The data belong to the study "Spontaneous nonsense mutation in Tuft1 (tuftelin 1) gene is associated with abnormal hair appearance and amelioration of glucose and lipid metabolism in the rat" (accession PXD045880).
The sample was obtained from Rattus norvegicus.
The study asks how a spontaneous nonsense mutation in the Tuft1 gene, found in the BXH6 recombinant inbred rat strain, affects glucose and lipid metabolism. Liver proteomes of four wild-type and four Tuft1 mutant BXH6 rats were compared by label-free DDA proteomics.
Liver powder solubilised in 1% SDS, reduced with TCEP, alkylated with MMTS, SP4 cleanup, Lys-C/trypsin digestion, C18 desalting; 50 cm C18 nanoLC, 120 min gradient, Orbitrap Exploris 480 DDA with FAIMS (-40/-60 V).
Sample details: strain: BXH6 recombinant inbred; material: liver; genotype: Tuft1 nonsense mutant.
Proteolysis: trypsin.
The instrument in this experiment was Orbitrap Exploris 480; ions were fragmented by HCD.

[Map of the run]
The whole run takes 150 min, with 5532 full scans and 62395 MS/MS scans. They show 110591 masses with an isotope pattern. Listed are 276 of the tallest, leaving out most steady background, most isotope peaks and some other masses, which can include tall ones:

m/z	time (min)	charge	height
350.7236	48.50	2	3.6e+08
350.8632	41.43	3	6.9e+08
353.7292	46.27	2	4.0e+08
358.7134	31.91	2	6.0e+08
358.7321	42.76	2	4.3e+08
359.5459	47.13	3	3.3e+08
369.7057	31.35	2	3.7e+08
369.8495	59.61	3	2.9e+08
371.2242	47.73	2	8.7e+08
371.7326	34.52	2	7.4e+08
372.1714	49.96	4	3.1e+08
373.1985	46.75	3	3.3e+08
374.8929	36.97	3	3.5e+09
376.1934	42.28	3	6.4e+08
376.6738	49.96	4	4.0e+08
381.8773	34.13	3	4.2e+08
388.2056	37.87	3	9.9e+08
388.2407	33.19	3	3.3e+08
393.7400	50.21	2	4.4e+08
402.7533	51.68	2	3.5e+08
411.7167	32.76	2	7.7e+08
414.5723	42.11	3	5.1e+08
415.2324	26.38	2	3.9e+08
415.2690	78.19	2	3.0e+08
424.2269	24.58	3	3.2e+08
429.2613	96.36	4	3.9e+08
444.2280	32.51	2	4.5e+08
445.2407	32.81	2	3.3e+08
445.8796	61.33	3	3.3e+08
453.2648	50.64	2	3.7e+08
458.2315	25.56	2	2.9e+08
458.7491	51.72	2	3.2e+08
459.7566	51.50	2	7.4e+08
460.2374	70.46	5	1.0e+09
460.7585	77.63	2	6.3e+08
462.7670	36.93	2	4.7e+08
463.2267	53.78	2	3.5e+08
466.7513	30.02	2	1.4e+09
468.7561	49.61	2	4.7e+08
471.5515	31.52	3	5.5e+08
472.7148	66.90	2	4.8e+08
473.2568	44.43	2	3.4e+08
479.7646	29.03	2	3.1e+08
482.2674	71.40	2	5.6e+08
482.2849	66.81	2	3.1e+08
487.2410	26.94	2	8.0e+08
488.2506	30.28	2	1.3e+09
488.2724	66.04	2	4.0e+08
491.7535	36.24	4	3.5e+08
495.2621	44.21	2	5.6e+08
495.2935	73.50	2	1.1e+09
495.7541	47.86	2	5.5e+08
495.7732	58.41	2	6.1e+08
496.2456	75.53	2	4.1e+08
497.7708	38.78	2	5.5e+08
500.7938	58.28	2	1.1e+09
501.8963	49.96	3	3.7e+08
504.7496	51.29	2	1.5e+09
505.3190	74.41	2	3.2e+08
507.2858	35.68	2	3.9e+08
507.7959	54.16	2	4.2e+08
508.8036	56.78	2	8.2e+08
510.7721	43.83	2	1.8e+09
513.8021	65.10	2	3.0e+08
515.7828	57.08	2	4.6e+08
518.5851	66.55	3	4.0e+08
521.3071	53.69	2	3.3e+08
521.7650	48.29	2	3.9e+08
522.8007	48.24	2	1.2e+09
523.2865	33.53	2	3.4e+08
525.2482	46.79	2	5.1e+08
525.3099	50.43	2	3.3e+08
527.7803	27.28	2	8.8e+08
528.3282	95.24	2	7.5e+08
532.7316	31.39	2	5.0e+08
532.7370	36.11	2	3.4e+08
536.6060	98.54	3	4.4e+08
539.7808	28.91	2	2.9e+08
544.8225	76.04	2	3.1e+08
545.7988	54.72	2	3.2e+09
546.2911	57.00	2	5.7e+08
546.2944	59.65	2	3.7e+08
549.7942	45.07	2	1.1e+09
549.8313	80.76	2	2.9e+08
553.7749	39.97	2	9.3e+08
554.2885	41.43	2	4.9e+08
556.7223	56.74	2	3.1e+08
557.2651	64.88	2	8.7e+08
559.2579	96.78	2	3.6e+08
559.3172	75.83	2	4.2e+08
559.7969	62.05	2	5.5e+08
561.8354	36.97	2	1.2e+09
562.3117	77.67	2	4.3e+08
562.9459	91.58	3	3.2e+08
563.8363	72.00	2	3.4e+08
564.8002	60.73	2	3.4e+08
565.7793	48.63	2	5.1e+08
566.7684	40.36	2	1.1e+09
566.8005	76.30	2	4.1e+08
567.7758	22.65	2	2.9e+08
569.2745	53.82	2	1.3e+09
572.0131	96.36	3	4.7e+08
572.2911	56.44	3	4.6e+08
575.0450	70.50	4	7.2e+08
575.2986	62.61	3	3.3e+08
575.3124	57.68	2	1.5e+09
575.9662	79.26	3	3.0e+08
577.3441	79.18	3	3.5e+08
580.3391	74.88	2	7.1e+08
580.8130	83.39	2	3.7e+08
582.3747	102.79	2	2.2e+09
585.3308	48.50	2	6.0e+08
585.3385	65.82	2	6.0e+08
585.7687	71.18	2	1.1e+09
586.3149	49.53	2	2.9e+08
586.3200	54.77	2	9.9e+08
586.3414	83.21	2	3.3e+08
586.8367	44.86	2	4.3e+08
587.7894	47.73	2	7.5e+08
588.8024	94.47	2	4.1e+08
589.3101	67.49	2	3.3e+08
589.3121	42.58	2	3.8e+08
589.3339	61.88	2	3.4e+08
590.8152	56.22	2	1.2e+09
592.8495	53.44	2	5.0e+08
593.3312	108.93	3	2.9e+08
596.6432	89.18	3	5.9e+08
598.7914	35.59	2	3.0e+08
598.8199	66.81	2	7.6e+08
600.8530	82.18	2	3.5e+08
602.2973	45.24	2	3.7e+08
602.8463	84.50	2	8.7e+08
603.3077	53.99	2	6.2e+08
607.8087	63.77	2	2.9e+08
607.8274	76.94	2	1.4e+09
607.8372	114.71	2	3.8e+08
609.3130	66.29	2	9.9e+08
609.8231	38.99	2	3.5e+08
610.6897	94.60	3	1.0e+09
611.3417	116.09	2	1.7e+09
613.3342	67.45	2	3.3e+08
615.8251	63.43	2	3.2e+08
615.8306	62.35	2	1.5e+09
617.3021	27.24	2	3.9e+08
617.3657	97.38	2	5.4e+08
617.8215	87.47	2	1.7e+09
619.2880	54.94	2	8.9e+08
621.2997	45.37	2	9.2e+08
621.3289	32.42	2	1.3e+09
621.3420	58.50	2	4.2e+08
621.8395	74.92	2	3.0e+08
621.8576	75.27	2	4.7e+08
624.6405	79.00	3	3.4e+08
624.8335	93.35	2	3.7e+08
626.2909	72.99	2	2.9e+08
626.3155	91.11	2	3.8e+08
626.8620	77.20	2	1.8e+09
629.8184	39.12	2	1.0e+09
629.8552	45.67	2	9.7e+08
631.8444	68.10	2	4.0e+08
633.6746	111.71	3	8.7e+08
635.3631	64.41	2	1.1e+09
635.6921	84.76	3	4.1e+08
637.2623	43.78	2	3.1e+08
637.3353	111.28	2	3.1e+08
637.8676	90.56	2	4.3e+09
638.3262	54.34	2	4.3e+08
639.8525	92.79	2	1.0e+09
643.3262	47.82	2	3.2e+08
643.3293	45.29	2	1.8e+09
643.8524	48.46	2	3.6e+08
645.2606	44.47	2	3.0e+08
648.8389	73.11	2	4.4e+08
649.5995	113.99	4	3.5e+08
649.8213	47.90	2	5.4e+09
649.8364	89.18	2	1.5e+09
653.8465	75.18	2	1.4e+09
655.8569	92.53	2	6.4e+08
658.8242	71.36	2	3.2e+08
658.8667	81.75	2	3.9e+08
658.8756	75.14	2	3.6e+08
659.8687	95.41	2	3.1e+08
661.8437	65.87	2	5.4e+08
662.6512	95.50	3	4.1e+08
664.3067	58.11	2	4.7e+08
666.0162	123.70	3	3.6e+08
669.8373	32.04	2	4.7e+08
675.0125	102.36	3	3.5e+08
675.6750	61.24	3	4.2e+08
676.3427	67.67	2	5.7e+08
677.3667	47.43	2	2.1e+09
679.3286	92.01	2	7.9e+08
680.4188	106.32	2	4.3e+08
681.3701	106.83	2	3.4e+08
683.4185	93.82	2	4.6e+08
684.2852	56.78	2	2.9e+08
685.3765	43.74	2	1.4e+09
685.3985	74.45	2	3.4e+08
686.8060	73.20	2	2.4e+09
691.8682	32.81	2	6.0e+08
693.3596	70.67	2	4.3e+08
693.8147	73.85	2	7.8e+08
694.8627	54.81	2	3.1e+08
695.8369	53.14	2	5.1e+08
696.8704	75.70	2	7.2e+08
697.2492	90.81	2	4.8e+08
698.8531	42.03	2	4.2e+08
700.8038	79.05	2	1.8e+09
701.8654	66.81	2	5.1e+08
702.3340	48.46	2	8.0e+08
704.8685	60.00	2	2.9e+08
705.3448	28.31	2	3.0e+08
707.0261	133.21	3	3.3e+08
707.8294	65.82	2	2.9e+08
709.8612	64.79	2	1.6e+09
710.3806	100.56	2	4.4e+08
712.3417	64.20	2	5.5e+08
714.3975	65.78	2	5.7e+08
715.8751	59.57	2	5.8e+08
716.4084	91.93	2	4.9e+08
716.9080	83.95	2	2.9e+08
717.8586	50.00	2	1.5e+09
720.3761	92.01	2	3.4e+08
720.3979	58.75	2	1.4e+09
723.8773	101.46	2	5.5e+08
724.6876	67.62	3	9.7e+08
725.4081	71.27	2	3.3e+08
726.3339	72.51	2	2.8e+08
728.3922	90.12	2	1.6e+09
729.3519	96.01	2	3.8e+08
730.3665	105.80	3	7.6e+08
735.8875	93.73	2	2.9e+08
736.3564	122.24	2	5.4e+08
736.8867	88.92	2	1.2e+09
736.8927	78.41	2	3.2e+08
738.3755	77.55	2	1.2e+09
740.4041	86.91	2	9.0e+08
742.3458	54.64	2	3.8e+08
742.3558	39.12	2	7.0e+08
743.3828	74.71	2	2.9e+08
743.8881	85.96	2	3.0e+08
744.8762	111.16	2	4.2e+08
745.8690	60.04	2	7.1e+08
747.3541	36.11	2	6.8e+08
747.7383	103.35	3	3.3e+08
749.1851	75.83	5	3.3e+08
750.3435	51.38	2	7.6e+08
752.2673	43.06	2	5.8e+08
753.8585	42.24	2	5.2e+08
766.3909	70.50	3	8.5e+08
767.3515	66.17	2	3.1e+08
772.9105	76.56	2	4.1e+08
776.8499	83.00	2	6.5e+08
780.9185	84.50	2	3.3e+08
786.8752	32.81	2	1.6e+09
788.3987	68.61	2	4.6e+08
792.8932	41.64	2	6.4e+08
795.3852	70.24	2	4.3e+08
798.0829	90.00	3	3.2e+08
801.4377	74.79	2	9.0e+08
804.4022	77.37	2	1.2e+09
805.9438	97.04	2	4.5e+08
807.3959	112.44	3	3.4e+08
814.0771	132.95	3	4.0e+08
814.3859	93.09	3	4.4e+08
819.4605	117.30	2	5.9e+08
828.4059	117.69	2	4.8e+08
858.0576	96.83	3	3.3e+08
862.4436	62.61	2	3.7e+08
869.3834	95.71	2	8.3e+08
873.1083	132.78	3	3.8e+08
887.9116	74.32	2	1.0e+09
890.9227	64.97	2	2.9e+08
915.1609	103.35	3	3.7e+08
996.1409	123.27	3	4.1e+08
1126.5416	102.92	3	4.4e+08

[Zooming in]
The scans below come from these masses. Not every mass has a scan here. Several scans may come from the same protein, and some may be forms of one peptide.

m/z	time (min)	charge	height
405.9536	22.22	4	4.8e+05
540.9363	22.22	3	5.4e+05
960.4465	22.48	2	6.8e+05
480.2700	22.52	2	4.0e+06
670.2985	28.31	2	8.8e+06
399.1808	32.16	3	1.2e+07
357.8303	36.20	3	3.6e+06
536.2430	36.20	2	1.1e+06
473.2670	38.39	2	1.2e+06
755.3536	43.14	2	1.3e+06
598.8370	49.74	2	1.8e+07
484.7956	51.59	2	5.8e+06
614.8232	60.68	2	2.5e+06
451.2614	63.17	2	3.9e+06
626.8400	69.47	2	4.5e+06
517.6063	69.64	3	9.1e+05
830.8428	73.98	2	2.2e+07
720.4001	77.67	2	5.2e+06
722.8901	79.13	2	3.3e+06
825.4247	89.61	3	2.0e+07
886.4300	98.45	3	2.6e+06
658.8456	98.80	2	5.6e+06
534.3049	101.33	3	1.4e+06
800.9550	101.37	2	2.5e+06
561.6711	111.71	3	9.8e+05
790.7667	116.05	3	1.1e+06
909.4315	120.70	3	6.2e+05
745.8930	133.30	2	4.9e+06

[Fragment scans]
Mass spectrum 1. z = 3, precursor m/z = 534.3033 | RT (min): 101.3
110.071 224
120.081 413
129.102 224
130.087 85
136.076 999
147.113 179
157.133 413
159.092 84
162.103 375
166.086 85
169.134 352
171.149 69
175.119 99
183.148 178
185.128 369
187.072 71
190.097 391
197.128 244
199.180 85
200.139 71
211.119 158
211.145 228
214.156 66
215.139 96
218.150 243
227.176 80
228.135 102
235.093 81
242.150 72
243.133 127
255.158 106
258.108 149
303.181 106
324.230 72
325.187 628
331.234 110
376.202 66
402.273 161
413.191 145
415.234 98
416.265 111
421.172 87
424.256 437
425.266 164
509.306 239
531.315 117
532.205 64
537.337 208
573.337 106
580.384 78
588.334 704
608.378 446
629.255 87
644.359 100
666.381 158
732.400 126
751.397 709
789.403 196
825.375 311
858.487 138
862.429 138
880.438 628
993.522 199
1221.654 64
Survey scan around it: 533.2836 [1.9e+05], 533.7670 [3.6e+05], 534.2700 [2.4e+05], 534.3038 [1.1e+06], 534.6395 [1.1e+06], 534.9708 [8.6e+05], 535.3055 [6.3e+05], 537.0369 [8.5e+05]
Fragment annotation:
m/z 129.102: y1-H2O
m/z 130.087: y1-NH3
m/z 136.076: immonium Y
m/z 147.113: y1
m/z 157.133: a2
m/z 169.134: internal-PV-CO
m/z 185.128: b2
m/z 187.072: internal-GE
m/z 197.128: internal-PV
m/z 200.139: y2-H2O
m/z 215.139: internal-LE-CO
m/z 218.150: y2
m/z 228.135: internal-VQ
m/z 243.133: internal-LE
m/z 258.108: internal-GEA
m/z 325.187: internal-PVQ
m/z 331.234: y3
m/z 376.202: y7^2+
m/z 402.273: y4
m/z 421.172: internal-YGEA
m/z 424.256: internal-PVQV
m/z 509.306: b5
m/z 531.315: y5
m/z 537.337: internal-PVQVL
m/z 580.384: a6
m/z 588.334: y6
m/z 608.378: b6
m/z 666.381: internal-PVQVLE
m/z 751.397: y7
m/z 862.429: y8-H2O
m/z 880.438: y8
m/z 993.522: y9
Possible sequences: {"LAPVQVLEYGEAIAK": "very strong"}

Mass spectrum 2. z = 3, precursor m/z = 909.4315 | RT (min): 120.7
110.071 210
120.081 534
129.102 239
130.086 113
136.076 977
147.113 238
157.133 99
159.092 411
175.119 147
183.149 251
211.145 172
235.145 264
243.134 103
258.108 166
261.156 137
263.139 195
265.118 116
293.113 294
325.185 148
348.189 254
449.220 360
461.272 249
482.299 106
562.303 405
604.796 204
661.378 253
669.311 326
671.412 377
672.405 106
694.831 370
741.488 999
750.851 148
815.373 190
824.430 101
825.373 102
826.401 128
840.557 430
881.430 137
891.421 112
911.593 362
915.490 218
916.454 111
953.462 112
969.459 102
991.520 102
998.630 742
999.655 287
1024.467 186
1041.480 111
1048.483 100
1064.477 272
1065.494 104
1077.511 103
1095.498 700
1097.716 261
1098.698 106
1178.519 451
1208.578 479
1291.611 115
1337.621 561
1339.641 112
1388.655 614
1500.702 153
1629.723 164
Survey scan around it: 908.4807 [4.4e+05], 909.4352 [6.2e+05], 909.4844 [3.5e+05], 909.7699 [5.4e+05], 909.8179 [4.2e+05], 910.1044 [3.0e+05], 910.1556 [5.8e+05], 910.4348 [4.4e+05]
Fragment annotation:
m/z 129.102: y1-H2O
m/z 130.086: y1-NH3
m/z 136.076: immonium Y
m/z 147.113: y1
m/z 159.092: immonium W
m/z 235.145: a2
m/z 261.156: y2
m/z 263.139: b2
m/z 325.185: internal-PLN
m/z 348.189: y3
m/z 449.220: b3
m/z 461.272: y4
m/z 562.303: b4
m/z 661.378: b5
m/z 671.412: y6
m/z 694.831: y12^2+
m/z 824.430: b6
m/z 915.490: y8
m/z 1024.467: y17-H2O^2+
m/z 1064.477: y9
m/z 1178.519: y10
m/z 1291.611: y11
m/z 1388.655: y12
Possible sequences: {"YVWLVYEQEQPLNC(mmts)DEPILSNK": "very strong"}

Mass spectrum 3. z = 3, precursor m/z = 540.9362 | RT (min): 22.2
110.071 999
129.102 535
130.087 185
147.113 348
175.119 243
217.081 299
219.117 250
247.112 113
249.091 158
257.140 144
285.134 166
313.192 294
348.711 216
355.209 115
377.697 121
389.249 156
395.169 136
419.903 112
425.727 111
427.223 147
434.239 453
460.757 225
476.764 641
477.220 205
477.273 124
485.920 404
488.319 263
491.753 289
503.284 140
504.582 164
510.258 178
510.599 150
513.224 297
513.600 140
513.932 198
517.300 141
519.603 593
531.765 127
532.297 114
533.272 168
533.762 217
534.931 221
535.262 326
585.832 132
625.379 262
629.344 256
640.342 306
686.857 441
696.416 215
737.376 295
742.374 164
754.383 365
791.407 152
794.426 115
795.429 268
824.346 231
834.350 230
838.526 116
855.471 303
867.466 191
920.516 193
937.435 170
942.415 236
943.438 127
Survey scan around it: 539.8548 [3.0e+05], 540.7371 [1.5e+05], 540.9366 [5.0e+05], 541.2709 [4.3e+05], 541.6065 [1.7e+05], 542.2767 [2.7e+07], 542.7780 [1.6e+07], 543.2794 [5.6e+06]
Fragment annotation:
m/z 110.071: immonium H
m/z 175.119: y1
m/z 249.091: b2
m/z 313.192: y5^2+
m/z 348.711: y6^2+
m/z 389.249: y3
m/z 460.757: y8^2+
m/z 488.319: y4
m/z 517.300: y9^2+
m/z 519.603: p-CH4SO^3+
m/z 534.931: p-H2O^3+
m/z 535.262: p-NH3^3+
m/z 585.832: y10^2+
m/z 625.379: y5
m/z 629.344: y11^2+
m/z 686.857: y12^2+
m/z 696.416: y6
m/z 737.376: y13^2+
m/z 920.516: y8
Possible sequences: {"M(ox)TDSHISHAHVTIR": "very strong"}

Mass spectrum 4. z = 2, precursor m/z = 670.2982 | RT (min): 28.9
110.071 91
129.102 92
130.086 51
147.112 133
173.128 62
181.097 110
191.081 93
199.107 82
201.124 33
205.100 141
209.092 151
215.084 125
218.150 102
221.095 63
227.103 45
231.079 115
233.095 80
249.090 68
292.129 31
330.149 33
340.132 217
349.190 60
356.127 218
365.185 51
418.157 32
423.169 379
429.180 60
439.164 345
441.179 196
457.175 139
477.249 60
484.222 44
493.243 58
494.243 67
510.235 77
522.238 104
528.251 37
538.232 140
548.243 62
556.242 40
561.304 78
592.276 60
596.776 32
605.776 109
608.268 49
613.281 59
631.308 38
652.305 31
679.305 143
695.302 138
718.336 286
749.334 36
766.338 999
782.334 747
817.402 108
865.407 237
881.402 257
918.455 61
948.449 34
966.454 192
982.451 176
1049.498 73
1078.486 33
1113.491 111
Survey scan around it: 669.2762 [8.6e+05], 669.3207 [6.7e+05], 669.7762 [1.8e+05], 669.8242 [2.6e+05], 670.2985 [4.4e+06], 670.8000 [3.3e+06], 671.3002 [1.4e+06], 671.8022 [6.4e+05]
Fragment annotation:
m/z 129.102: y1-H2O
m/z 130.086: y1-NH3
m/z 147.112: y1
m/z 199.107: a2
m/z 201.124: y2-NH3
m/z 209.092: b2-H2O
m/z 218.150: y2
m/z 227.103: b2
m/z 349.190: y3
m/z 356.127: b3-H2O
m/z 418.157: internal-SSDQ
m/z 457.175: b4-H2O
m/z 477.249: y4
m/z 548.243: y10-H2O^2+
m/z 556.242: b5-H2O
m/z 592.276: y5
m/z 596.776: y11-H2O^2+
m/z 605.776: y11^2+
m/z 679.305: y6
m/z 766.338: y7
m/z 865.407: y8
m/z 948.449: y9-H2O
m/z 966.454: y9
m/z 1049.498: y10-CH4SO
m/z 1113.491: y10
Possible sequences: {"EPM(ox)TVSSDQMAK": "very strong"}

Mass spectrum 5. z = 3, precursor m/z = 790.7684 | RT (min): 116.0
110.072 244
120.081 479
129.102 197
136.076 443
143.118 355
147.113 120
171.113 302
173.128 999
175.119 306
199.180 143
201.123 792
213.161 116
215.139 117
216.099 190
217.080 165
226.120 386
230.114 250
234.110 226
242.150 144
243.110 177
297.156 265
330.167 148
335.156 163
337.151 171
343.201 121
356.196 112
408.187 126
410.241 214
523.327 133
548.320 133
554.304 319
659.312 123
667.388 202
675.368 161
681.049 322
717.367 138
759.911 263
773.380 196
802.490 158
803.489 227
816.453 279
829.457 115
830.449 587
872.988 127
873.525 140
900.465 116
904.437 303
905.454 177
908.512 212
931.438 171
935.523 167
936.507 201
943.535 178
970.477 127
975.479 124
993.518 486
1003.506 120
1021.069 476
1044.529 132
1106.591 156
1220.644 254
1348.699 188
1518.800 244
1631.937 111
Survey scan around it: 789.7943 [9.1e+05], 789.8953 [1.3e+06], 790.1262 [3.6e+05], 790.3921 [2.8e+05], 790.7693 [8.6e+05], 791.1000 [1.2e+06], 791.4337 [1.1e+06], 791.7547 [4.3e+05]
Fragment annotation:
m/z 110.072: immonium H
m/z 136.076: immonium Y
m/z 143.118: internal-LG-CO
m/z 171.113: internal-LG
m/z 173.128: a2
m/z 175.119: y1
m/z 201.123: b2
m/z 226.120: internal-PQ
m/z 242.150: internal-LQ
m/z 243.110: internal-QN
m/z 297.156: internal-PQA
m/z 330.167: b3
m/z 356.196: internal-LQN
m/z 410.241: internal-PQAL
m/z 523.327: internal-PQALL
m/z 554.304: y4
m/z 667.388: y5
m/z 681.049: y17^3+
m/z 759.911: y12^2+
m/z 816.453: y13^2+
m/z 830.449: y6
m/z 872.988: y14^2+
m/z 908.512: y15^2+
m/z 993.518: y7
m/z 1021.069: y17^2+
m/z 1106.591: y8
m/z 1220.644: y9
m/z 1348.699: y10
m/z 1518.800: y12
Possible sequences: {"SLEPQALLGLQNLYYLHLER": "very strong"}

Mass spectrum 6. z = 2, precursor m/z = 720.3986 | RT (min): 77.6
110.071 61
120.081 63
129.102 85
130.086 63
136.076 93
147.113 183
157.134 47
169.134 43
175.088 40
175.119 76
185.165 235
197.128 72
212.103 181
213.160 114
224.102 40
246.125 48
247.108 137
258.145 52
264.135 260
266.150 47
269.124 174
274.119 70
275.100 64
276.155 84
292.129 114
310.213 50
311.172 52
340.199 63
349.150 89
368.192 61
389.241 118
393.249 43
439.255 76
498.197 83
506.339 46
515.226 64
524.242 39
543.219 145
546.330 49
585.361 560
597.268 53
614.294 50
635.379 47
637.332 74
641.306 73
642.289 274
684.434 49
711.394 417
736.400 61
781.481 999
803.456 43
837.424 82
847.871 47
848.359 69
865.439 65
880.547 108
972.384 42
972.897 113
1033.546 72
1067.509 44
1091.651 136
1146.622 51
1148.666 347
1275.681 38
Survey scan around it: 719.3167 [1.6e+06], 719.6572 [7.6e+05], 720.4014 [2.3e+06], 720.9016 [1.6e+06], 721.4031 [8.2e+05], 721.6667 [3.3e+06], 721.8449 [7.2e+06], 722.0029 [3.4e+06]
Fragment annotation:
m/z 129.102: y1-H2O
m/z 130.086: y1-NH3
m/z 136.076: immonium Y
m/z 147.113: y1
m/z 169.134: internal-VP-CO
m/z 185.165: internal-VL-CO
m/z 197.128: internal-VP
m/z 212.103: internal-PN
m/z 213.160: internal-VL
m/z 258.145: y2-H2O
m/z 264.135: a2
m/z 269.124: internal-GPN
m/z 274.119: b2-H2O
m/z 275.100: b2-NH3
m/z 276.155: y2
m/z 292.129: b2
m/z 310.213: internal-PVL
m/z 311.172: internal-PNV
m/z 349.150: b3
m/z 368.192: internal-GPNV
m/z 389.241: y3
m/z 393.249: internal-VPVP
m/z 439.255: internal-PVLE
m/z 543.219: b5-NH3
m/z 546.330: y10^2+
m/z 585.361: y5
m/z 635.379: internal-PVPVLE
m/z 641.306: b6-H2O
m/z 642.289: b6-NH3
m/z 684.434: y6
m/z 711.394: p-H2O^2+
m/z 781.481: y7
m/z 837.424: b8-H2O
m/z 880.547: y8
m/z 1033.546: b10-H2O
m/z 1091.651: y10
m/z 1146.622: b11-H2O
m/z 1148.666: y11
m/z 1275.681: b12-H2O
Possible sequences: {"QYGPNVPVPVLEK": "very strong"}

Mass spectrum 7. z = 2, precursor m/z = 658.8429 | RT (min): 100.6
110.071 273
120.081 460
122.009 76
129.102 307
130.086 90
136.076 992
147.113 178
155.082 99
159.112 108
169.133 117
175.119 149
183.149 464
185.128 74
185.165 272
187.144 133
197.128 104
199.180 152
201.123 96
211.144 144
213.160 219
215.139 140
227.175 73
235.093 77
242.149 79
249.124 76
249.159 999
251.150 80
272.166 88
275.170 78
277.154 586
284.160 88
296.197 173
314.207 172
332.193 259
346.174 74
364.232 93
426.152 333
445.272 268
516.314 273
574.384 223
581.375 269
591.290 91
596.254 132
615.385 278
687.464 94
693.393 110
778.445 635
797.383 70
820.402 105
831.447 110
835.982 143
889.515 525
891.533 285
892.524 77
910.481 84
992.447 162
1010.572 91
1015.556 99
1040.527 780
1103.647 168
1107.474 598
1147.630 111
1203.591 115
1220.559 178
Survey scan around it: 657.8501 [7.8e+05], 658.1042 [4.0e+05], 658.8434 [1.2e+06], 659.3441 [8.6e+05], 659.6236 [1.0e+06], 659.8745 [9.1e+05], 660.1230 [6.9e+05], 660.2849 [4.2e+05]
Fragment annotation:
m/z 129.102: y1-H2O
m/z 130.086: y1-NH3
m/z 136.076: immonium Y
m/z 147.113: y1
m/z 185.128: internal-AI
m/z 242.149: internal-AIG
m/z 249.159: a2
m/z 275.170: y2
m/z 277.154: b2
m/z 332.193: y3
m/z 426.152: b3
m/z 445.272: y4
m/z 516.314: y5
m/z 615.385: y6
m/z 778.445: y7
m/z 891.533: y8
m/z 1040.527: y9
m/z 1203.591: y10
Possible sequences: {"LYC(mmts)IYVAIGQK": "very strong"}

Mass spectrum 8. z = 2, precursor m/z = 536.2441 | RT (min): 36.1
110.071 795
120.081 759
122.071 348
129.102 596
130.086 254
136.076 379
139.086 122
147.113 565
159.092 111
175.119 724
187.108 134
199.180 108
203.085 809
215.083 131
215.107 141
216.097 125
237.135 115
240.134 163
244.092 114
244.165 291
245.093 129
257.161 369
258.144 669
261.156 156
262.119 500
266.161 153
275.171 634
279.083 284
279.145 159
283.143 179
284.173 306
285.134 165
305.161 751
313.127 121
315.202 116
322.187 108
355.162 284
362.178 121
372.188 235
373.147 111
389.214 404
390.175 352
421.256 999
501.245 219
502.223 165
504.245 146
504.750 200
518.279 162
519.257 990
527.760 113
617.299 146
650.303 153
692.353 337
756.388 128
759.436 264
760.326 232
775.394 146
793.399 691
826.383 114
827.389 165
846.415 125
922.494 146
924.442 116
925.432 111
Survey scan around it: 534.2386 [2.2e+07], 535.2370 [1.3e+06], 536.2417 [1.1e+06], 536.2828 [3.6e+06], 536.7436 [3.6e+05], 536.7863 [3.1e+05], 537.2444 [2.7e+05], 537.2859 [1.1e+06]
Fragment annotation:
m/z 110.071: immonium H
m/z 120.081: immonium F
m/z 129.102: y1-H2O
m/z 130.086: y1-NH3
m/z 147.113: y1
m/z 215.083: b2-CH4SO
m/z 216.097: internal-TGG
m/z 262.119: internal-GGF
m/z 266.161: y2-H2O
m/z 279.083: b2
m/z 284.173: y2
m/z 504.245: p-CH4SO^2+
m/z 692.353: y6
m/z 775.394: y7-H2O
m/z 793.399: y7
m/z 924.442: y8
Possible sequences: {"M(ox)MTGGFFHK": "strong", "MM(ox)TGGFFHK": "very weak"}
Localization is not certain.

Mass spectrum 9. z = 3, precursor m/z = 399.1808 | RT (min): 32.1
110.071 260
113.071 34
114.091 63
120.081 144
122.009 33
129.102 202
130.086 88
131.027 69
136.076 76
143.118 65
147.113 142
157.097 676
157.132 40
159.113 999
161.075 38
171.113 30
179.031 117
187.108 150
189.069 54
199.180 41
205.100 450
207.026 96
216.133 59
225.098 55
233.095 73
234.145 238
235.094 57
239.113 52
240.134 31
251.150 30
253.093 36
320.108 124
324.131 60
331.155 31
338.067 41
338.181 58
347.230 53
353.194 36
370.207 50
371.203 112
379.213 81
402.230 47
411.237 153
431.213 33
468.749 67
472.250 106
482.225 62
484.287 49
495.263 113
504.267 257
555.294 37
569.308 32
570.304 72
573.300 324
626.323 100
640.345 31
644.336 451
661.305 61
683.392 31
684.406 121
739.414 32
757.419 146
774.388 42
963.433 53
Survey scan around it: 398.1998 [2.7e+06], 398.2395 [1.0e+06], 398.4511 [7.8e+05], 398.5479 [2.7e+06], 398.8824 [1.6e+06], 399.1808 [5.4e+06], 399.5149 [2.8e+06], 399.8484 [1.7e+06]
Fragment annotation:
m/z 110.071: immonium H
m/z 129.102: y1-H2O
m/z 130.086: y1-NH3
m/z 147.113: y1
m/z 205.100: a2
m/z 216.133: y2-H2O
m/z 233.095: b2
m/z 234.145: y2
m/z 320.108: internal-GC(mmts)L
m/z 338.067: internal-MGC(mmts)
m/z 353.194: y3-H2O
m/z 370.207: y7-H2O^2+
m/z 371.203: y3
m/z 379.213: y7^2+
m/z 472.250: y4
m/z 482.225: y9^2+
m/z 555.294: y5-H2O
m/z 573.300: y5
m/z 626.323: y6-H2O
m/z 644.336: y6
m/z 739.414: y7-H2O
m/z 757.419: y7
m/z 963.433: y9
Possible sequences: {"TMGC(mmts)LATTHSK": "very strong"}

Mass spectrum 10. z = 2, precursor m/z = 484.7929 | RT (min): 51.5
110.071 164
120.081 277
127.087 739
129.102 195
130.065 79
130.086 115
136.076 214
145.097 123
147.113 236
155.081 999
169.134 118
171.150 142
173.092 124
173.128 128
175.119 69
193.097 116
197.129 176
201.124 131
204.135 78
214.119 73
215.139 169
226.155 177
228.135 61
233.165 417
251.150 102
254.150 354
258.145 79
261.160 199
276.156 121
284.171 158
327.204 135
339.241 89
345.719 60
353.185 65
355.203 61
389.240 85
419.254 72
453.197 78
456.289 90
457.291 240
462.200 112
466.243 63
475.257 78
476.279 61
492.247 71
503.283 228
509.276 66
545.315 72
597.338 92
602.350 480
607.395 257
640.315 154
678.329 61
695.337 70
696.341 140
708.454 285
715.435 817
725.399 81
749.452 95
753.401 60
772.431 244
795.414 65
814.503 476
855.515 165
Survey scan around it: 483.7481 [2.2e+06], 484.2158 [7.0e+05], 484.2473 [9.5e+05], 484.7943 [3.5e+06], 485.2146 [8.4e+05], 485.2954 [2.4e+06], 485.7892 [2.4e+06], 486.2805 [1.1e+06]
Fragment annotation:
m/z 127.087: a2
m/z 129.102: y1-H2O
m/z 130.086: y1-NH3
m/z 147.113: y1
m/z 155.081: b2
m/z 169.134: internal-PV-CO
m/z 197.129: internal-PV
m/z 214.119: internal-VN
m/z 226.155: a3
m/z 228.135: internal-NI
m/z 254.150: b3
m/z 258.145: y2-H2O
m/z 276.156: y2
m/z 327.204: internal-LVN
m/z 389.240: y3
m/z 476.279: p-NH3^2+
m/z 503.283: y4
m/z 602.350: y5
m/z 715.435: y6
m/z 814.503: y7
Possible sequences: {"GPVLVNIEK": "very strong"}

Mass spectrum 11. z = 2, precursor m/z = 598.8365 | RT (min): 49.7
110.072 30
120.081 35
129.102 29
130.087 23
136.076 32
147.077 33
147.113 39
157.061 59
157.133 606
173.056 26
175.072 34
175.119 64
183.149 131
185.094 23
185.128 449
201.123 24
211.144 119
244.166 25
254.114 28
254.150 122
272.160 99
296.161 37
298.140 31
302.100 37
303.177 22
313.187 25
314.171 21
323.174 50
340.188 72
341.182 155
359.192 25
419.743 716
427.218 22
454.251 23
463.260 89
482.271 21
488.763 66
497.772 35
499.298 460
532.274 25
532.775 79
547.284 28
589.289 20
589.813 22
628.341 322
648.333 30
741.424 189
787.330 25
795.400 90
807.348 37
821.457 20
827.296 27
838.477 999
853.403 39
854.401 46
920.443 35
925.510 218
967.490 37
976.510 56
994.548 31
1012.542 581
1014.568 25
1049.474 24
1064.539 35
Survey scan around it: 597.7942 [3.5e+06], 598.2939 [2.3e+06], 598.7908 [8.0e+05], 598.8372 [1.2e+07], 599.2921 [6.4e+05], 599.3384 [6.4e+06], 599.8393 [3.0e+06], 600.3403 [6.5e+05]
Fragment annotation:
m/z 147.077: internal-SS-CO
m/z 157.061: internal-SS-H2O
m/z 157.133: a2
m/z 175.072: internal-SS
m/z 175.119: y1
m/z 183.149: internal-PI-CO
m/z 185.094: internal-SP
m/z 185.128: b2
m/z 201.123: internal-LS
m/z 211.144: internal-PI
m/z 244.166: a3
m/z 254.150: b3-H2O
m/z 272.160: b3
m/z 303.177: y2
m/z 340.188: internal-PIE
m/z 341.182: b4-H2O
m/z 359.192: b4
m/z 419.743: y7^2+
m/z 427.218: internal-SPIE
m/z 454.251: y8-H2O^2+
m/z 463.260: y8^2+
m/z 482.271: y4-NH3
m/z 497.772: y9-H2O^2+
m/z 499.298: y4
m/z 628.341: y5
m/z 741.424: y6
m/z 821.457: y7-NH3
m/z 838.477: y7
m/z 925.510: y8
m/z 1012.542: y9
Possible sequences: {"ALSSPIEPVQR": "very strong"}

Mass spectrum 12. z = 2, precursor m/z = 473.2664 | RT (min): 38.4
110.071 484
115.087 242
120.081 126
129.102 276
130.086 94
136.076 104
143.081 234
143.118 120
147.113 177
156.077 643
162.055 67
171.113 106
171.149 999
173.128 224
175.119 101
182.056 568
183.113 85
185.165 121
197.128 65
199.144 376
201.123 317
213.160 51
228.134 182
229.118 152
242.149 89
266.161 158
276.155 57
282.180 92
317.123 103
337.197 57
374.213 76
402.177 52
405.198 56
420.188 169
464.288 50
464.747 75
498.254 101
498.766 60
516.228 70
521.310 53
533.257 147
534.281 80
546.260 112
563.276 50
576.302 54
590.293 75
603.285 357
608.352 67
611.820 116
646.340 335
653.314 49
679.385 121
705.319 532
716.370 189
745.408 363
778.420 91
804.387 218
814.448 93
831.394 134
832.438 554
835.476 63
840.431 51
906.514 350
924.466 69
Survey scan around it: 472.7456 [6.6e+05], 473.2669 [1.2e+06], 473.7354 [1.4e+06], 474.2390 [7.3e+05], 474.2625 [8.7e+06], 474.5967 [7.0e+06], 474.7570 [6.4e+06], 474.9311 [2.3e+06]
Fragment annotation:
m/z 129.102: y1-H2O
m/z 130.086: y1-NH3
m/z 147.113: y1
m/z 173.128: a2
m/z 183.113: b2-H2O
m/z 201.123: b2
m/z 276.155: y2
m/z 282.180: b3-H2O
m/z 405.198: y3
m/z 516.228: y4-NH3
m/z 533.257: y4
m/z 646.340: y5
m/z 745.408: y6
m/z 832.438: y7
Possible sequences: {"LSVLQEEK": "moderate", "ISVLQEEK": "very weak"}
I/L variants: identical fragment masses.

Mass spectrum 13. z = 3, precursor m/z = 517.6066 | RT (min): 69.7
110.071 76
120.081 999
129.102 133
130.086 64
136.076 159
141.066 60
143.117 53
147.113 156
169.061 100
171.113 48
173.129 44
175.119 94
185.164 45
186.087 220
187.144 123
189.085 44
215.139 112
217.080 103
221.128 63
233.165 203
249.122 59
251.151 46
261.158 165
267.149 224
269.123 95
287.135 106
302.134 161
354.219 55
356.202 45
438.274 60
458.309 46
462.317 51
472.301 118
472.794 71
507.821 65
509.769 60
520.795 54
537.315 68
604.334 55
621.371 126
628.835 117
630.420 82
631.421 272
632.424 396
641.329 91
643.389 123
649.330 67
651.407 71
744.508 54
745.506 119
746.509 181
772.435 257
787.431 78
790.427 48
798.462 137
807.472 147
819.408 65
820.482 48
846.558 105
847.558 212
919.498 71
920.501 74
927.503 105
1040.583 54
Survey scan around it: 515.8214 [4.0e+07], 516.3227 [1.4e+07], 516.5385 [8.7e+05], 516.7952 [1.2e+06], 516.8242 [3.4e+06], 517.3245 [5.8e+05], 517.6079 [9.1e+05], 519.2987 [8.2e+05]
Fragment annotation:
m/z 120.081: immonium F
m/z 129.102: y1-H2O
m/z 130.086: y1-NH3
m/z 147.113: y1
m/z 171.113: y3^2+
m/z 267.149: a2
m/z 438.274: y4
m/z 520.795: y9^2+
m/z 628.835: y11^2+
m/z 798.462: y7
m/z 927.503: y8
m/z 1040.583: y9
Possible sequences: {"FFSELEFGRPPPK": "very strong"}

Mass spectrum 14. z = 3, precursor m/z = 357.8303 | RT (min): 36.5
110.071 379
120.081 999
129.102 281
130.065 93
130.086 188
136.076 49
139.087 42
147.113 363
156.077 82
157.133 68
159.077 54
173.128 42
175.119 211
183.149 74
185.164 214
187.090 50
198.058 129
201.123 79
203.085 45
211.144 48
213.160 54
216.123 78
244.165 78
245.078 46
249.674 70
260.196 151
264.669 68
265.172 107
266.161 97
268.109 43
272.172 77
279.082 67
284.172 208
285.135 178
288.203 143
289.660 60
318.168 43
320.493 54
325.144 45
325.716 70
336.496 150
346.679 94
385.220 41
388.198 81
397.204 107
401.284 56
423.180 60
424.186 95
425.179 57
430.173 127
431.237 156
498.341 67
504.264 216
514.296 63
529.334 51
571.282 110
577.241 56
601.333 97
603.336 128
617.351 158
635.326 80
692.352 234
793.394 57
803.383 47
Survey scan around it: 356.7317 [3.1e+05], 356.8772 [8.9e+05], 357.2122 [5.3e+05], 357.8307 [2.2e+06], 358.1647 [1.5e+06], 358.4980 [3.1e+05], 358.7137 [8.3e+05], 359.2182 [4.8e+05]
Same neutral mass as scan 8, in a different charge state and at about the same time. Shared peaks include that scan's b2, y1, y2, y6 and y7.
Fragment annotation:
m/z 110.071: immonium H
m/z 120.081: immonium F
m/z 129.102: y1-H2O
m/z 130.086: y1-NH3
m/z 147.113: y1
m/z 159.077: internal-TG
m/z 216.123: y3^2+
m/z 266.161: y2-H2O
m/z 279.082: b2
m/z 284.172: y2
m/z 285.135: internal-FH
m/z 289.660: y4^2+
m/z 318.168: y5^2+
m/z 336.496: p-CH4SO^3+
m/z 346.679: y6^2+
m/z 388.198: y7-H2O^2+
m/z 397.204: y7^2+
m/z 430.173: b5-CH4SO
m/z 431.237: y3
m/z 577.241: b6-CH4SO
m/z 635.326: y5
m/z 692.352: y6
m/z 793.394: y7
Possible sequences: {"M(ox)MTGGFFHK": "weak", "MM(ox)TGGFFHK": "weak"}
Localization is not certain.
Probably mixed in: LRDADPILR, 3+, precursor 356.88. Ions: y1 175.119, y2 288.203, b3 385.220, y3 401.284, y4 498.341, b5 571.282

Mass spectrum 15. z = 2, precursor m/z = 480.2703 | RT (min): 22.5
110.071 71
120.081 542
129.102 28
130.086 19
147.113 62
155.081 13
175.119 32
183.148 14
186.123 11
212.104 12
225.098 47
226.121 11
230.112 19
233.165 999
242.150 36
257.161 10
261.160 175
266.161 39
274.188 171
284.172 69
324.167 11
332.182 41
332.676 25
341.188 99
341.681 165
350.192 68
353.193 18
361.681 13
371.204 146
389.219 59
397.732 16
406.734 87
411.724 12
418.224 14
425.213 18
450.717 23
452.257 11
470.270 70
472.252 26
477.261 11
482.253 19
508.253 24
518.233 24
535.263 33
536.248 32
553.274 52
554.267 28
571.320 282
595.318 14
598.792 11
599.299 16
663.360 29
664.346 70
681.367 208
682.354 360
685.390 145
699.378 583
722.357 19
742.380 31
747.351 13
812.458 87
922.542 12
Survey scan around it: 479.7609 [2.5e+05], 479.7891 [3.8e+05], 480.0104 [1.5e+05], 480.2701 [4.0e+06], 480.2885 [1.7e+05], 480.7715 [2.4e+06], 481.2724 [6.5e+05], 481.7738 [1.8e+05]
Fragment annotation:
m/z 110.071: immonium H
m/z 120.081: immonium F
m/z 129.102: y1-H2O
m/z 130.086: y1-NH3
m/z 147.113: y1
m/z 212.104: internal-QT-H2O
m/z 225.098: internal-SH
m/z 230.112: internal-QT
m/z 233.165: a2
m/z 242.150: internal-IQ
m/z 261.160: b2
m/z 266.161: y2-H2O
m/z 284.172: y2
m/z 324.167: internal-VSH
m/z 341.188: y6-H2O^2+
m/z 341.681: y6-NH3^2+
m/z 350.192: y6^2+
m/z 353.193: y3-H2O
m/z 371.204: y3
m/z 389.219: b3
m/z 397.732: y7-H2O^2+
m/z 406.734: y7^2+
m/z 425.213: internal-TVSH
m/z 452.257: y4-H2O
m/z 470.270: y4
m/z 472.252: b4-H2O
m/z 571.320: y5
m/z 681.367: y6-H2O
m/z 682.354: y6-NH3
m/z 699.378: y6
m/z 812.458: y7
Possible sequences: {"FIQTVSHK": "very strong"}

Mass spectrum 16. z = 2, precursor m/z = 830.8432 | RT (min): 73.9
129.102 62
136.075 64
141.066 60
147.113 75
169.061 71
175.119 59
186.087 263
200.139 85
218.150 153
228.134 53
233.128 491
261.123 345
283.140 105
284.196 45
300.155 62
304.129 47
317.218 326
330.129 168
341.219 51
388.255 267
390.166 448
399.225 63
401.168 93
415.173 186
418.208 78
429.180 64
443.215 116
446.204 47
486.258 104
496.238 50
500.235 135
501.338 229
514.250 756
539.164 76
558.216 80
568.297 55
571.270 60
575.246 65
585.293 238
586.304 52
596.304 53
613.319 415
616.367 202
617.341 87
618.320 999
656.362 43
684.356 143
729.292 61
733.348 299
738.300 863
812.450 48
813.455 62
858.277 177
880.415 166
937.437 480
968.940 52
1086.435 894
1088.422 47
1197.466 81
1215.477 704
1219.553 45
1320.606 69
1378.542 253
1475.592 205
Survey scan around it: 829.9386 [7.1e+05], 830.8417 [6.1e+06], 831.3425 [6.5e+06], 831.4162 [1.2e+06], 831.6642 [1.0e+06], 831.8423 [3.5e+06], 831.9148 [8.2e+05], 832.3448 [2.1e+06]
Fragment annotation:
m/z 136.075: immonium Y
m/z 169.061: b2-NH3
m/z 175.119: y1
m/z 186.087: b2
m/z 233.128: internal-PY-CO
m/z 261.123: internal-PY
m/z 283.140: b3
m/z 390.166: internal-PYE
m/z 401.168: internal-DPTS
m/z 418.208: a4
m/z 429.180: b4-NH3
m/z 446.204: b4
m/z 539.164: internal-PYEC(mmts)
m/z 558.216: b5-NH3
m/z 575.246: b5
m/z 618.320: y6
m/z 729.292: y13-H2O^2+
m/z 733.348: y7
m/z 738.300: y13^2+
m/z 880.415: y8
m/z 937.437: y9
m/z 1086.435: y10
m/z 1197.466: y11-H2O
m/z 1215.477: y11
m/z 1378.542: y12
m/z 1475.592: y13
Possible sequences: {"ANPYEC(mmts)GFDPTSSAR": "very strong"}

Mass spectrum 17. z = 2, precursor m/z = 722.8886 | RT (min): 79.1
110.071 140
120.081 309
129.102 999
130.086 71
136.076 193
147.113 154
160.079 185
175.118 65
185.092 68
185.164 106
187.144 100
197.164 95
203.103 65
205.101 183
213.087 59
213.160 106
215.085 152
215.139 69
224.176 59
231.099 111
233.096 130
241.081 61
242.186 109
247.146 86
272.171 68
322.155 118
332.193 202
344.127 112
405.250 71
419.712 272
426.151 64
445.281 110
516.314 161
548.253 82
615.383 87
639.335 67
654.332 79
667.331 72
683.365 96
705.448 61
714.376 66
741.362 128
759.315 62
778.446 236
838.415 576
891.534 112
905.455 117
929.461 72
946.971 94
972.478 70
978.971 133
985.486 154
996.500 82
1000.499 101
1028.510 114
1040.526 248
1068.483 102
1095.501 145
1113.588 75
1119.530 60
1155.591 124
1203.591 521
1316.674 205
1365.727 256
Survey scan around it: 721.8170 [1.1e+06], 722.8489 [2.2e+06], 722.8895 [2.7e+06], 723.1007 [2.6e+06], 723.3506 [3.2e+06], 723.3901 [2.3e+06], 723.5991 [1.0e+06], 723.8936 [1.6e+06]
Relative to scan 7, the neutral mass is about 128.09 Da heavier. Shared peaks include scan 7's y3, y4, y5, y6, y7, y8, y9 and y10. Shifted by that mass: scan 7's b2 to 405.250 (b3 here).
Fragment annotation:
m/z 129.102: y1-H2O
m/z 130.086: y1-NH3
m/z 136.076: immonium Y
m/z 147.113: y1
m/z 224.176: b2-H2O
m/z 242.186: b2
m/z 332.193: y3
m/z 405.250: b3
m/z 426.151: internal-LYC(mmts)
m/z 445.281: y4
m/z 516.314: y5
m/z 615.383: y6
m/z 639.335: a5
m/z 667.331: b5
m/z 714.376: p-NH3^2+
m/z 778.446: y7
m/z 891.534: y8
m/z 929.461: b7
m/z 1000.499: b8
m/z 1040.526: y9
m/z 1113.588: b9
m/z 1203.591: y10
m/z 1316.674: y11
Possible sequences: {"KLYC(mmts)IYVAIGQK": "very strong"}

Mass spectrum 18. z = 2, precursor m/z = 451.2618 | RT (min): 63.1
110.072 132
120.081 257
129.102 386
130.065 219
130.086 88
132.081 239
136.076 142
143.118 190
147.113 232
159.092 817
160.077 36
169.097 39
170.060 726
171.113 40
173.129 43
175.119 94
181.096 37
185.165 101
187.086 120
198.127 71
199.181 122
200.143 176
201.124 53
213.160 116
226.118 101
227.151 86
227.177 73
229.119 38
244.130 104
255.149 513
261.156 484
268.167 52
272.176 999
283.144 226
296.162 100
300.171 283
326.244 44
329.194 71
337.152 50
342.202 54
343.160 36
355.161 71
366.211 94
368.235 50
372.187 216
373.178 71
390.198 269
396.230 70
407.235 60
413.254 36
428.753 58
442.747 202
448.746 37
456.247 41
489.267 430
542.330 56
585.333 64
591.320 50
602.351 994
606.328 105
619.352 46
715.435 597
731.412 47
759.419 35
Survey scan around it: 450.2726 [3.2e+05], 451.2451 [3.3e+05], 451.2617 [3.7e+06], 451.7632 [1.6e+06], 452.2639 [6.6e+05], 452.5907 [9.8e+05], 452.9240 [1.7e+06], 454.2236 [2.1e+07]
Fragment annotation:
m/z 129.102: y1-H2O
m/z 130.086: y1-NH3
m/z 147.113: y1
m/z 159.092: immonium W
m/z 185.165: internal-LV-CO
m/z 199.181: internal-LL-CO
m/z 201.124: internal-VE-CO
m/z 213.160: internal-LV
m/z 227.177: internal-LL
m/z 229.119: internal-VE
m/z 244.130: y2-NH3
m/z 261.156: y2
m/z 272.176: a2
m/z 300.171: b2
m/z 326.244: internal-LLV
m/z 342.202: internal-LVE
m/z 343.160: internal-VEN
m/z 372.187: y3-H2O
m/z 390.198: y3
m/z 413.254: b3
m/z 442.747: p-NH3^2+
m/z 456.247: internal-LVEN
m/z 489.267: y4
m/z 602.351: y5
m/z 715.435: y6
Possible sequences: {"WLLVENK": "very strong"}

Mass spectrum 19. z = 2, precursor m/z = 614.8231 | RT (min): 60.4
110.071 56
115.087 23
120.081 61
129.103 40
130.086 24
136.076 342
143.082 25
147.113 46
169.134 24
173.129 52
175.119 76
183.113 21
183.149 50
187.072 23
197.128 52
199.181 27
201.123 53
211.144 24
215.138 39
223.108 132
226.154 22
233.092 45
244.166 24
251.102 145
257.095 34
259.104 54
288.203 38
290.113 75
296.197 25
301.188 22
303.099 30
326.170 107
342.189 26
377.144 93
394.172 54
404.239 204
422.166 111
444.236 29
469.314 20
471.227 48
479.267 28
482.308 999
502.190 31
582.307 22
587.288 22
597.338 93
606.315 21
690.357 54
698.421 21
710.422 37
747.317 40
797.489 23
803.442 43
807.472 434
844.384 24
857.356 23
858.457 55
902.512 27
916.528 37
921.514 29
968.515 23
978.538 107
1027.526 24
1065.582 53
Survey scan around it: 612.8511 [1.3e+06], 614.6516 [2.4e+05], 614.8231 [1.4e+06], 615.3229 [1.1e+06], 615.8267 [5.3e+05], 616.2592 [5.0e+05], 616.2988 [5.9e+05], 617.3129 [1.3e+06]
Fragment annotation:
m/z 136.076: immonium Y
m/z 175.119: y1
m/z 183.149: internal-PL-CO
m/z 211.144: internal-PL
m/z 223.108: a2
m/z 233.092: b2-H2O
m/z 251.102: b2
m/z 259.104: internal-SGN
m/z 288.203: y2
m/z 290.113: b3-H2O
m/z 326.170: internal-PLD
m/z 394.172: a4
m/z 404.239: y7^2+
m/z 422.166: b4
m/z 482.308: y4
m/z 502.190: b5-NH3
m/z 597.338: y5
m/z 710.422: y6
m/z 807.472: y7
m/z 844.384: b8
m/z 921.514: y8
m/z 978.538: y9
Possible sequences: {"YSGNPLDPPLR": "very strong"}

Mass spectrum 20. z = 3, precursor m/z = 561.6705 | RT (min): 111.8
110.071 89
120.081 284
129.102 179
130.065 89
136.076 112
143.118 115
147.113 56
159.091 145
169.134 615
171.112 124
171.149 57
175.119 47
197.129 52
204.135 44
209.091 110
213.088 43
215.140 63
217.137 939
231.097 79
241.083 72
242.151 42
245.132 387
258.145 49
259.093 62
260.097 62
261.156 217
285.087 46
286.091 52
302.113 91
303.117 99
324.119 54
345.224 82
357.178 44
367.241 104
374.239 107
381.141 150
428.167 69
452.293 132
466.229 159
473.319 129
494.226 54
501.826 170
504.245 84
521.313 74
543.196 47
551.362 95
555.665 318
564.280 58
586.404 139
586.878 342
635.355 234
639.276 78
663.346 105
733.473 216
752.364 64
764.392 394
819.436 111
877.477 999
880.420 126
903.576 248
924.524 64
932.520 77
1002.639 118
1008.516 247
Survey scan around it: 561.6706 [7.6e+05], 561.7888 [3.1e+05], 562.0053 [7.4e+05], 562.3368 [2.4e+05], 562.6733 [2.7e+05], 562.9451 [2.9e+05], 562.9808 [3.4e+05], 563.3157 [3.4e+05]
Fragment annotation:
m/z 120.081: immonium F
m/z 175.119: y1
m/z 209.091: b2-NH3
m/z 242.151: internal-GIA
m/z 324.119: b3-NH3
m/z 345.224: y3
m/z 357.178: internal-DGIA
m/z 367.241: y6^2+
m/z 381.141: b4-NH3
m/z 452.293: y8^2+
m/z 473.319: y4
m/z 494.226: b5-NH3
m/z 501.826: y9^2+
m/z 551.362: y10^2+
m/z 555.665: p-H2O^3+
m/z 564.280: b6-H2O
m/z 586.404: y5
m/z 586.878: y11^2+
m/z 663.346: b7-H2O
m/z 733.473: y6
m/z 819.436: b9-H2O
m/z 903.576: y8
m/z 932.520: b10-H2O
m/z 1002.639: y9
Possible sequences: {"QPDGIAVVGIFLKIGR": "very strong"}

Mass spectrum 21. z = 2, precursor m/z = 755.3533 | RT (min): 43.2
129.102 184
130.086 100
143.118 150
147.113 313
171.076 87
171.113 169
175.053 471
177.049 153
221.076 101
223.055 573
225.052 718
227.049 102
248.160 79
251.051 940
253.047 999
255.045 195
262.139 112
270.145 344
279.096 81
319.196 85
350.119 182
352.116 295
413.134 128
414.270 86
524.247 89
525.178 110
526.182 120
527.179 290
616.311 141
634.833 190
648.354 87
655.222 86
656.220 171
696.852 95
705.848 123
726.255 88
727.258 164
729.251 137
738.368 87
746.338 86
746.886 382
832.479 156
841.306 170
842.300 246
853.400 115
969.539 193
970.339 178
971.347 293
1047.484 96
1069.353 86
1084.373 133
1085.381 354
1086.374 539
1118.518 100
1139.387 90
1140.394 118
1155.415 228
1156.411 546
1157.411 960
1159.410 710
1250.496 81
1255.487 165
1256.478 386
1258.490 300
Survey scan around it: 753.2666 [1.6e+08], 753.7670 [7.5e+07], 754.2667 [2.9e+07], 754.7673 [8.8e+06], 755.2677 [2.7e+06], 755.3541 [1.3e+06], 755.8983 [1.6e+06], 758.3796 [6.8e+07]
Fragment annotation:
m/z 129.102: y1-H2O
m/z 130.086: y1-NH3
m/z 147.113: y1
m/z 279.096: b2
m/z 524.247: y10^2+
m/z 616.311: y12^2+
m/z 746.338: p-H2O^2+
m/z 853.400: y8
m/z 1047.484: y10
m/z 1118.518: y11
m/z 1250.496: b12
Possible sequences: {"YDIAGHSGDGYNIK": "strong"}

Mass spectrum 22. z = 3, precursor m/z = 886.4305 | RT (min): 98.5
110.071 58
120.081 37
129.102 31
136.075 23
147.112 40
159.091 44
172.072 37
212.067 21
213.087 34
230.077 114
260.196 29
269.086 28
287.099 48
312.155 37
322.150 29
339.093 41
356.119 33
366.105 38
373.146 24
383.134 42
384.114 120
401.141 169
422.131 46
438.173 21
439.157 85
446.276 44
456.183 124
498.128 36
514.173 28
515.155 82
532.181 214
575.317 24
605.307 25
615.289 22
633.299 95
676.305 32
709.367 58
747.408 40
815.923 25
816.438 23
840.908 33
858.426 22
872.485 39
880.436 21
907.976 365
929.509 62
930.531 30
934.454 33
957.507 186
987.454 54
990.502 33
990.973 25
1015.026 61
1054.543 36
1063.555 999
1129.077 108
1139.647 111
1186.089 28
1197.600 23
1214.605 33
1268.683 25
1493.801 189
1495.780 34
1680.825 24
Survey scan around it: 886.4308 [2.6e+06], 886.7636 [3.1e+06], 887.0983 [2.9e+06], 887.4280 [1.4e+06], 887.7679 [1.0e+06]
Fragment annotation:
m/z 110.071: immonium H
m/z 129.102: y1-H2O
m/z 147.112: y1
m/z 159.091: immonium W
m/z 172.072: internal-NG
m/z 212.067: b2-H2O
m/z 213.087: internal-PD
m/z 230.077: b2
m/z 260.196: y2
m/z 269.086: b3-H2O
m/z 287.099: b3
m/z 312.155: internal-PDV
m/z 322.150: internal-PSH
m/z 373.146: a4
m/z 383.134: b4-H2O
m/z 384.114: b4-NH3
m/z 401.141: b4
m/z 446.276: y3
m/z 514.173: b5-H2O
m/z 515.155: b5-NH3
m/z 532.181: b5
m/z 575.317: y4
m/z 633.299: internal-PDVPSH
m/z 676.305: internal-PSHPQE
m/z 747.408: y13^2+
m/z 815.923: y14^2+
m/z 872.485: y7
m/z 907.976: y16^2+
m/z 929.509: y8
m/z 957.507: y17^2+
m/z 1015.026: y18^2+
m/z 1054.543: y19-H2O^2+
m/z 1063.555: y19^2+
m/z 1129.077: y20^2+
m/z 1139.647: y10
m/z 1186.089: y21^2+
m/z 1214.605: y22^2+
m/z 1268.683: y11
m/z 1493.801: y13
Possible sequences: {"DNGNMPDVPSHPQEPLGPSLEWLK": "weak", "DNGNMPDVPSHPQEPLGPSLEWIK": "weak"}
I/L variants: identical fragment masses.

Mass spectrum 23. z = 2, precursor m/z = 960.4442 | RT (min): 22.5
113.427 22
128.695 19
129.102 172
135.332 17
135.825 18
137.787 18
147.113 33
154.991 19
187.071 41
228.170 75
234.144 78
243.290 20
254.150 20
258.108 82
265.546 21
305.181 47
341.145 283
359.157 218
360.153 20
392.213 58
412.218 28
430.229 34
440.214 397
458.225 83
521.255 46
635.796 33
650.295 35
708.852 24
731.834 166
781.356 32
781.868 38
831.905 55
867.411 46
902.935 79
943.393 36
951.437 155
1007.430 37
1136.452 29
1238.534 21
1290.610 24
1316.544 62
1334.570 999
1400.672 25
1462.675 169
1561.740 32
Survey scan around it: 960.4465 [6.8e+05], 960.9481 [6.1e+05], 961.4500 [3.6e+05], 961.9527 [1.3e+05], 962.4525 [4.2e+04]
Fragment annotation:
m/z 129.102: y1-H2O
m/z 147.113: y1
m/z 187.071: b2
m/z 228.170: internal-VK
m/z 234.144: y2
m/z 258.108: b3
m/z 305.181: y3
m/z 341.145: b4-H2O
m/z 359.157: b4
m/z 392.213: y4
m/z 430.229: a5
m/z 440.214: b5-H2O
m/z 458.225: b5
m/z 521.255: y5
m/z 635.796: b12^2+
m/z 650.295: y6
m/z 731.834: y13^2+
m/z 781.356: y14^2+
m/z 831.905: y15^2+
m/z 867.411: y16^2+
m/z 902.935: y17^2+
m/z 951.437: p-H2O^2+
m/z 1007.430: y9
m/z 1136.452: y10
m/z 1316.544: y12-H2O
m/z 1334.570: y12
m/z 1462.675: y13
m/z 1561.740: y14
Possible sequences: {"DAATVKPTENNEEESASK": "very strong"}

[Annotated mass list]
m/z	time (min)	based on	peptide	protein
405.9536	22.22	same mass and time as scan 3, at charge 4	M(ox)TDSHISHAHVTIR	Vwa8
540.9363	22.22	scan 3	M(ox)TDSHISHAHVTIR	Vwa8
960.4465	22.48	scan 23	DAATVKPTENNEEESASK	Eif5b
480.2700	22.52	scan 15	FIQTVSHK	Vwa8
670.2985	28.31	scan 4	EPM(ox)TVSSDQMAK	Ca3
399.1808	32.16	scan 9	TMGC(mmts)LATTHSK	Abat
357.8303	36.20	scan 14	M(ox)MTGGFFHK (site uncertain)	Abat
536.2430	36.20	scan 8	M(ox)MTGGFFHK (site uncertain)	Abat
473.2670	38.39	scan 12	LSVLQEEK (I or L uncertain)	Kank2
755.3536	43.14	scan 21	YDIAGHSGDGYNIK	Vwa8
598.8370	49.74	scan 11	ALSSPIEPVQR	Psmb10
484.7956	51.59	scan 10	GPVLVNIEK	Vwa8
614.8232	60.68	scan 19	YSGNPLDPPLR	Vwa8
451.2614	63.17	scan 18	WLLVENK	Vwa8
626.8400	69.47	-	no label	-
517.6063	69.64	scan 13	FFSELEFGRPPPK	Sorbs1
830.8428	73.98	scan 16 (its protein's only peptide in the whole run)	ANPYEC(mmts)GFDPTSSAR	Mt-nd3 (rests on one peptide)
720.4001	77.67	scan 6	QYGPNVPVPVLEK	Vwa8
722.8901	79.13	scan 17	KLYC(mmts)IYVAIGQK	Atp5f1a
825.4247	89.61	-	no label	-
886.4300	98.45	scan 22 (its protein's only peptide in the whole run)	DNGNMPDVPSHPQEPLGPSLEWLK (I or L uncertain)	Ndufa3 (rests on one peptide)
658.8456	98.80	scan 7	LYC(mmts)IYVAIGQK	Atp5f1a
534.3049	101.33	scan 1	LAPVQVLEYGEAIAK	Sorbs1
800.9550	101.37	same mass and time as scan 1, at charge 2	LAPVQVLEYGEAIAK	Sorbs1
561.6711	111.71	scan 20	QPDGIAVVGIFLKIGR	Ca3
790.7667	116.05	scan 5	SLEPQALLGLQNLYYLHLER	Igfals
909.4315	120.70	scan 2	YVWLVYEQEQPLNC(mmts)DEPILSNK	Pebp1
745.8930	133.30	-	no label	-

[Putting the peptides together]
- Scans 1 and 13: 2 peptides of Sorbin and SH3 domain containing 1 (Sorbs1, A0ABK0LDC1). These scans cover residues 399-411 and 1179-1193 of its 1623 residues.
- Scans 3, 6, 10, 15, 18, 19 and 21: 7 peptides of von Willebrand factor A domain-containing protein 8 (Vwa8, A0A0G2K3W1). These scans cover residues 247-257, 381-394, 420-427, 941-953, 1075-1083, 1279-1285 and 1758-1771 of its 1905 residues.
- Scans 4 and 20: 2 peptides of Carbonic anhydrase 3 (Ca3, P14141). These scans cover residues 136-151 and 213-224 of its 260 residues.
- Scans 7 and 17: 2 peptides of ATP synthase F(1) complex subunit alpha, mitochondrial (Atp5f1a, P15999). These scans cover residues 241-252 of its 553 residues.
- Scans 8, 9 and 14: 2 peptides of 4-aminobutyrate aminotransferase, mitochondrial (Abat, P50554). These scans cover residues 221-231 and 359-367 of its 500 residues.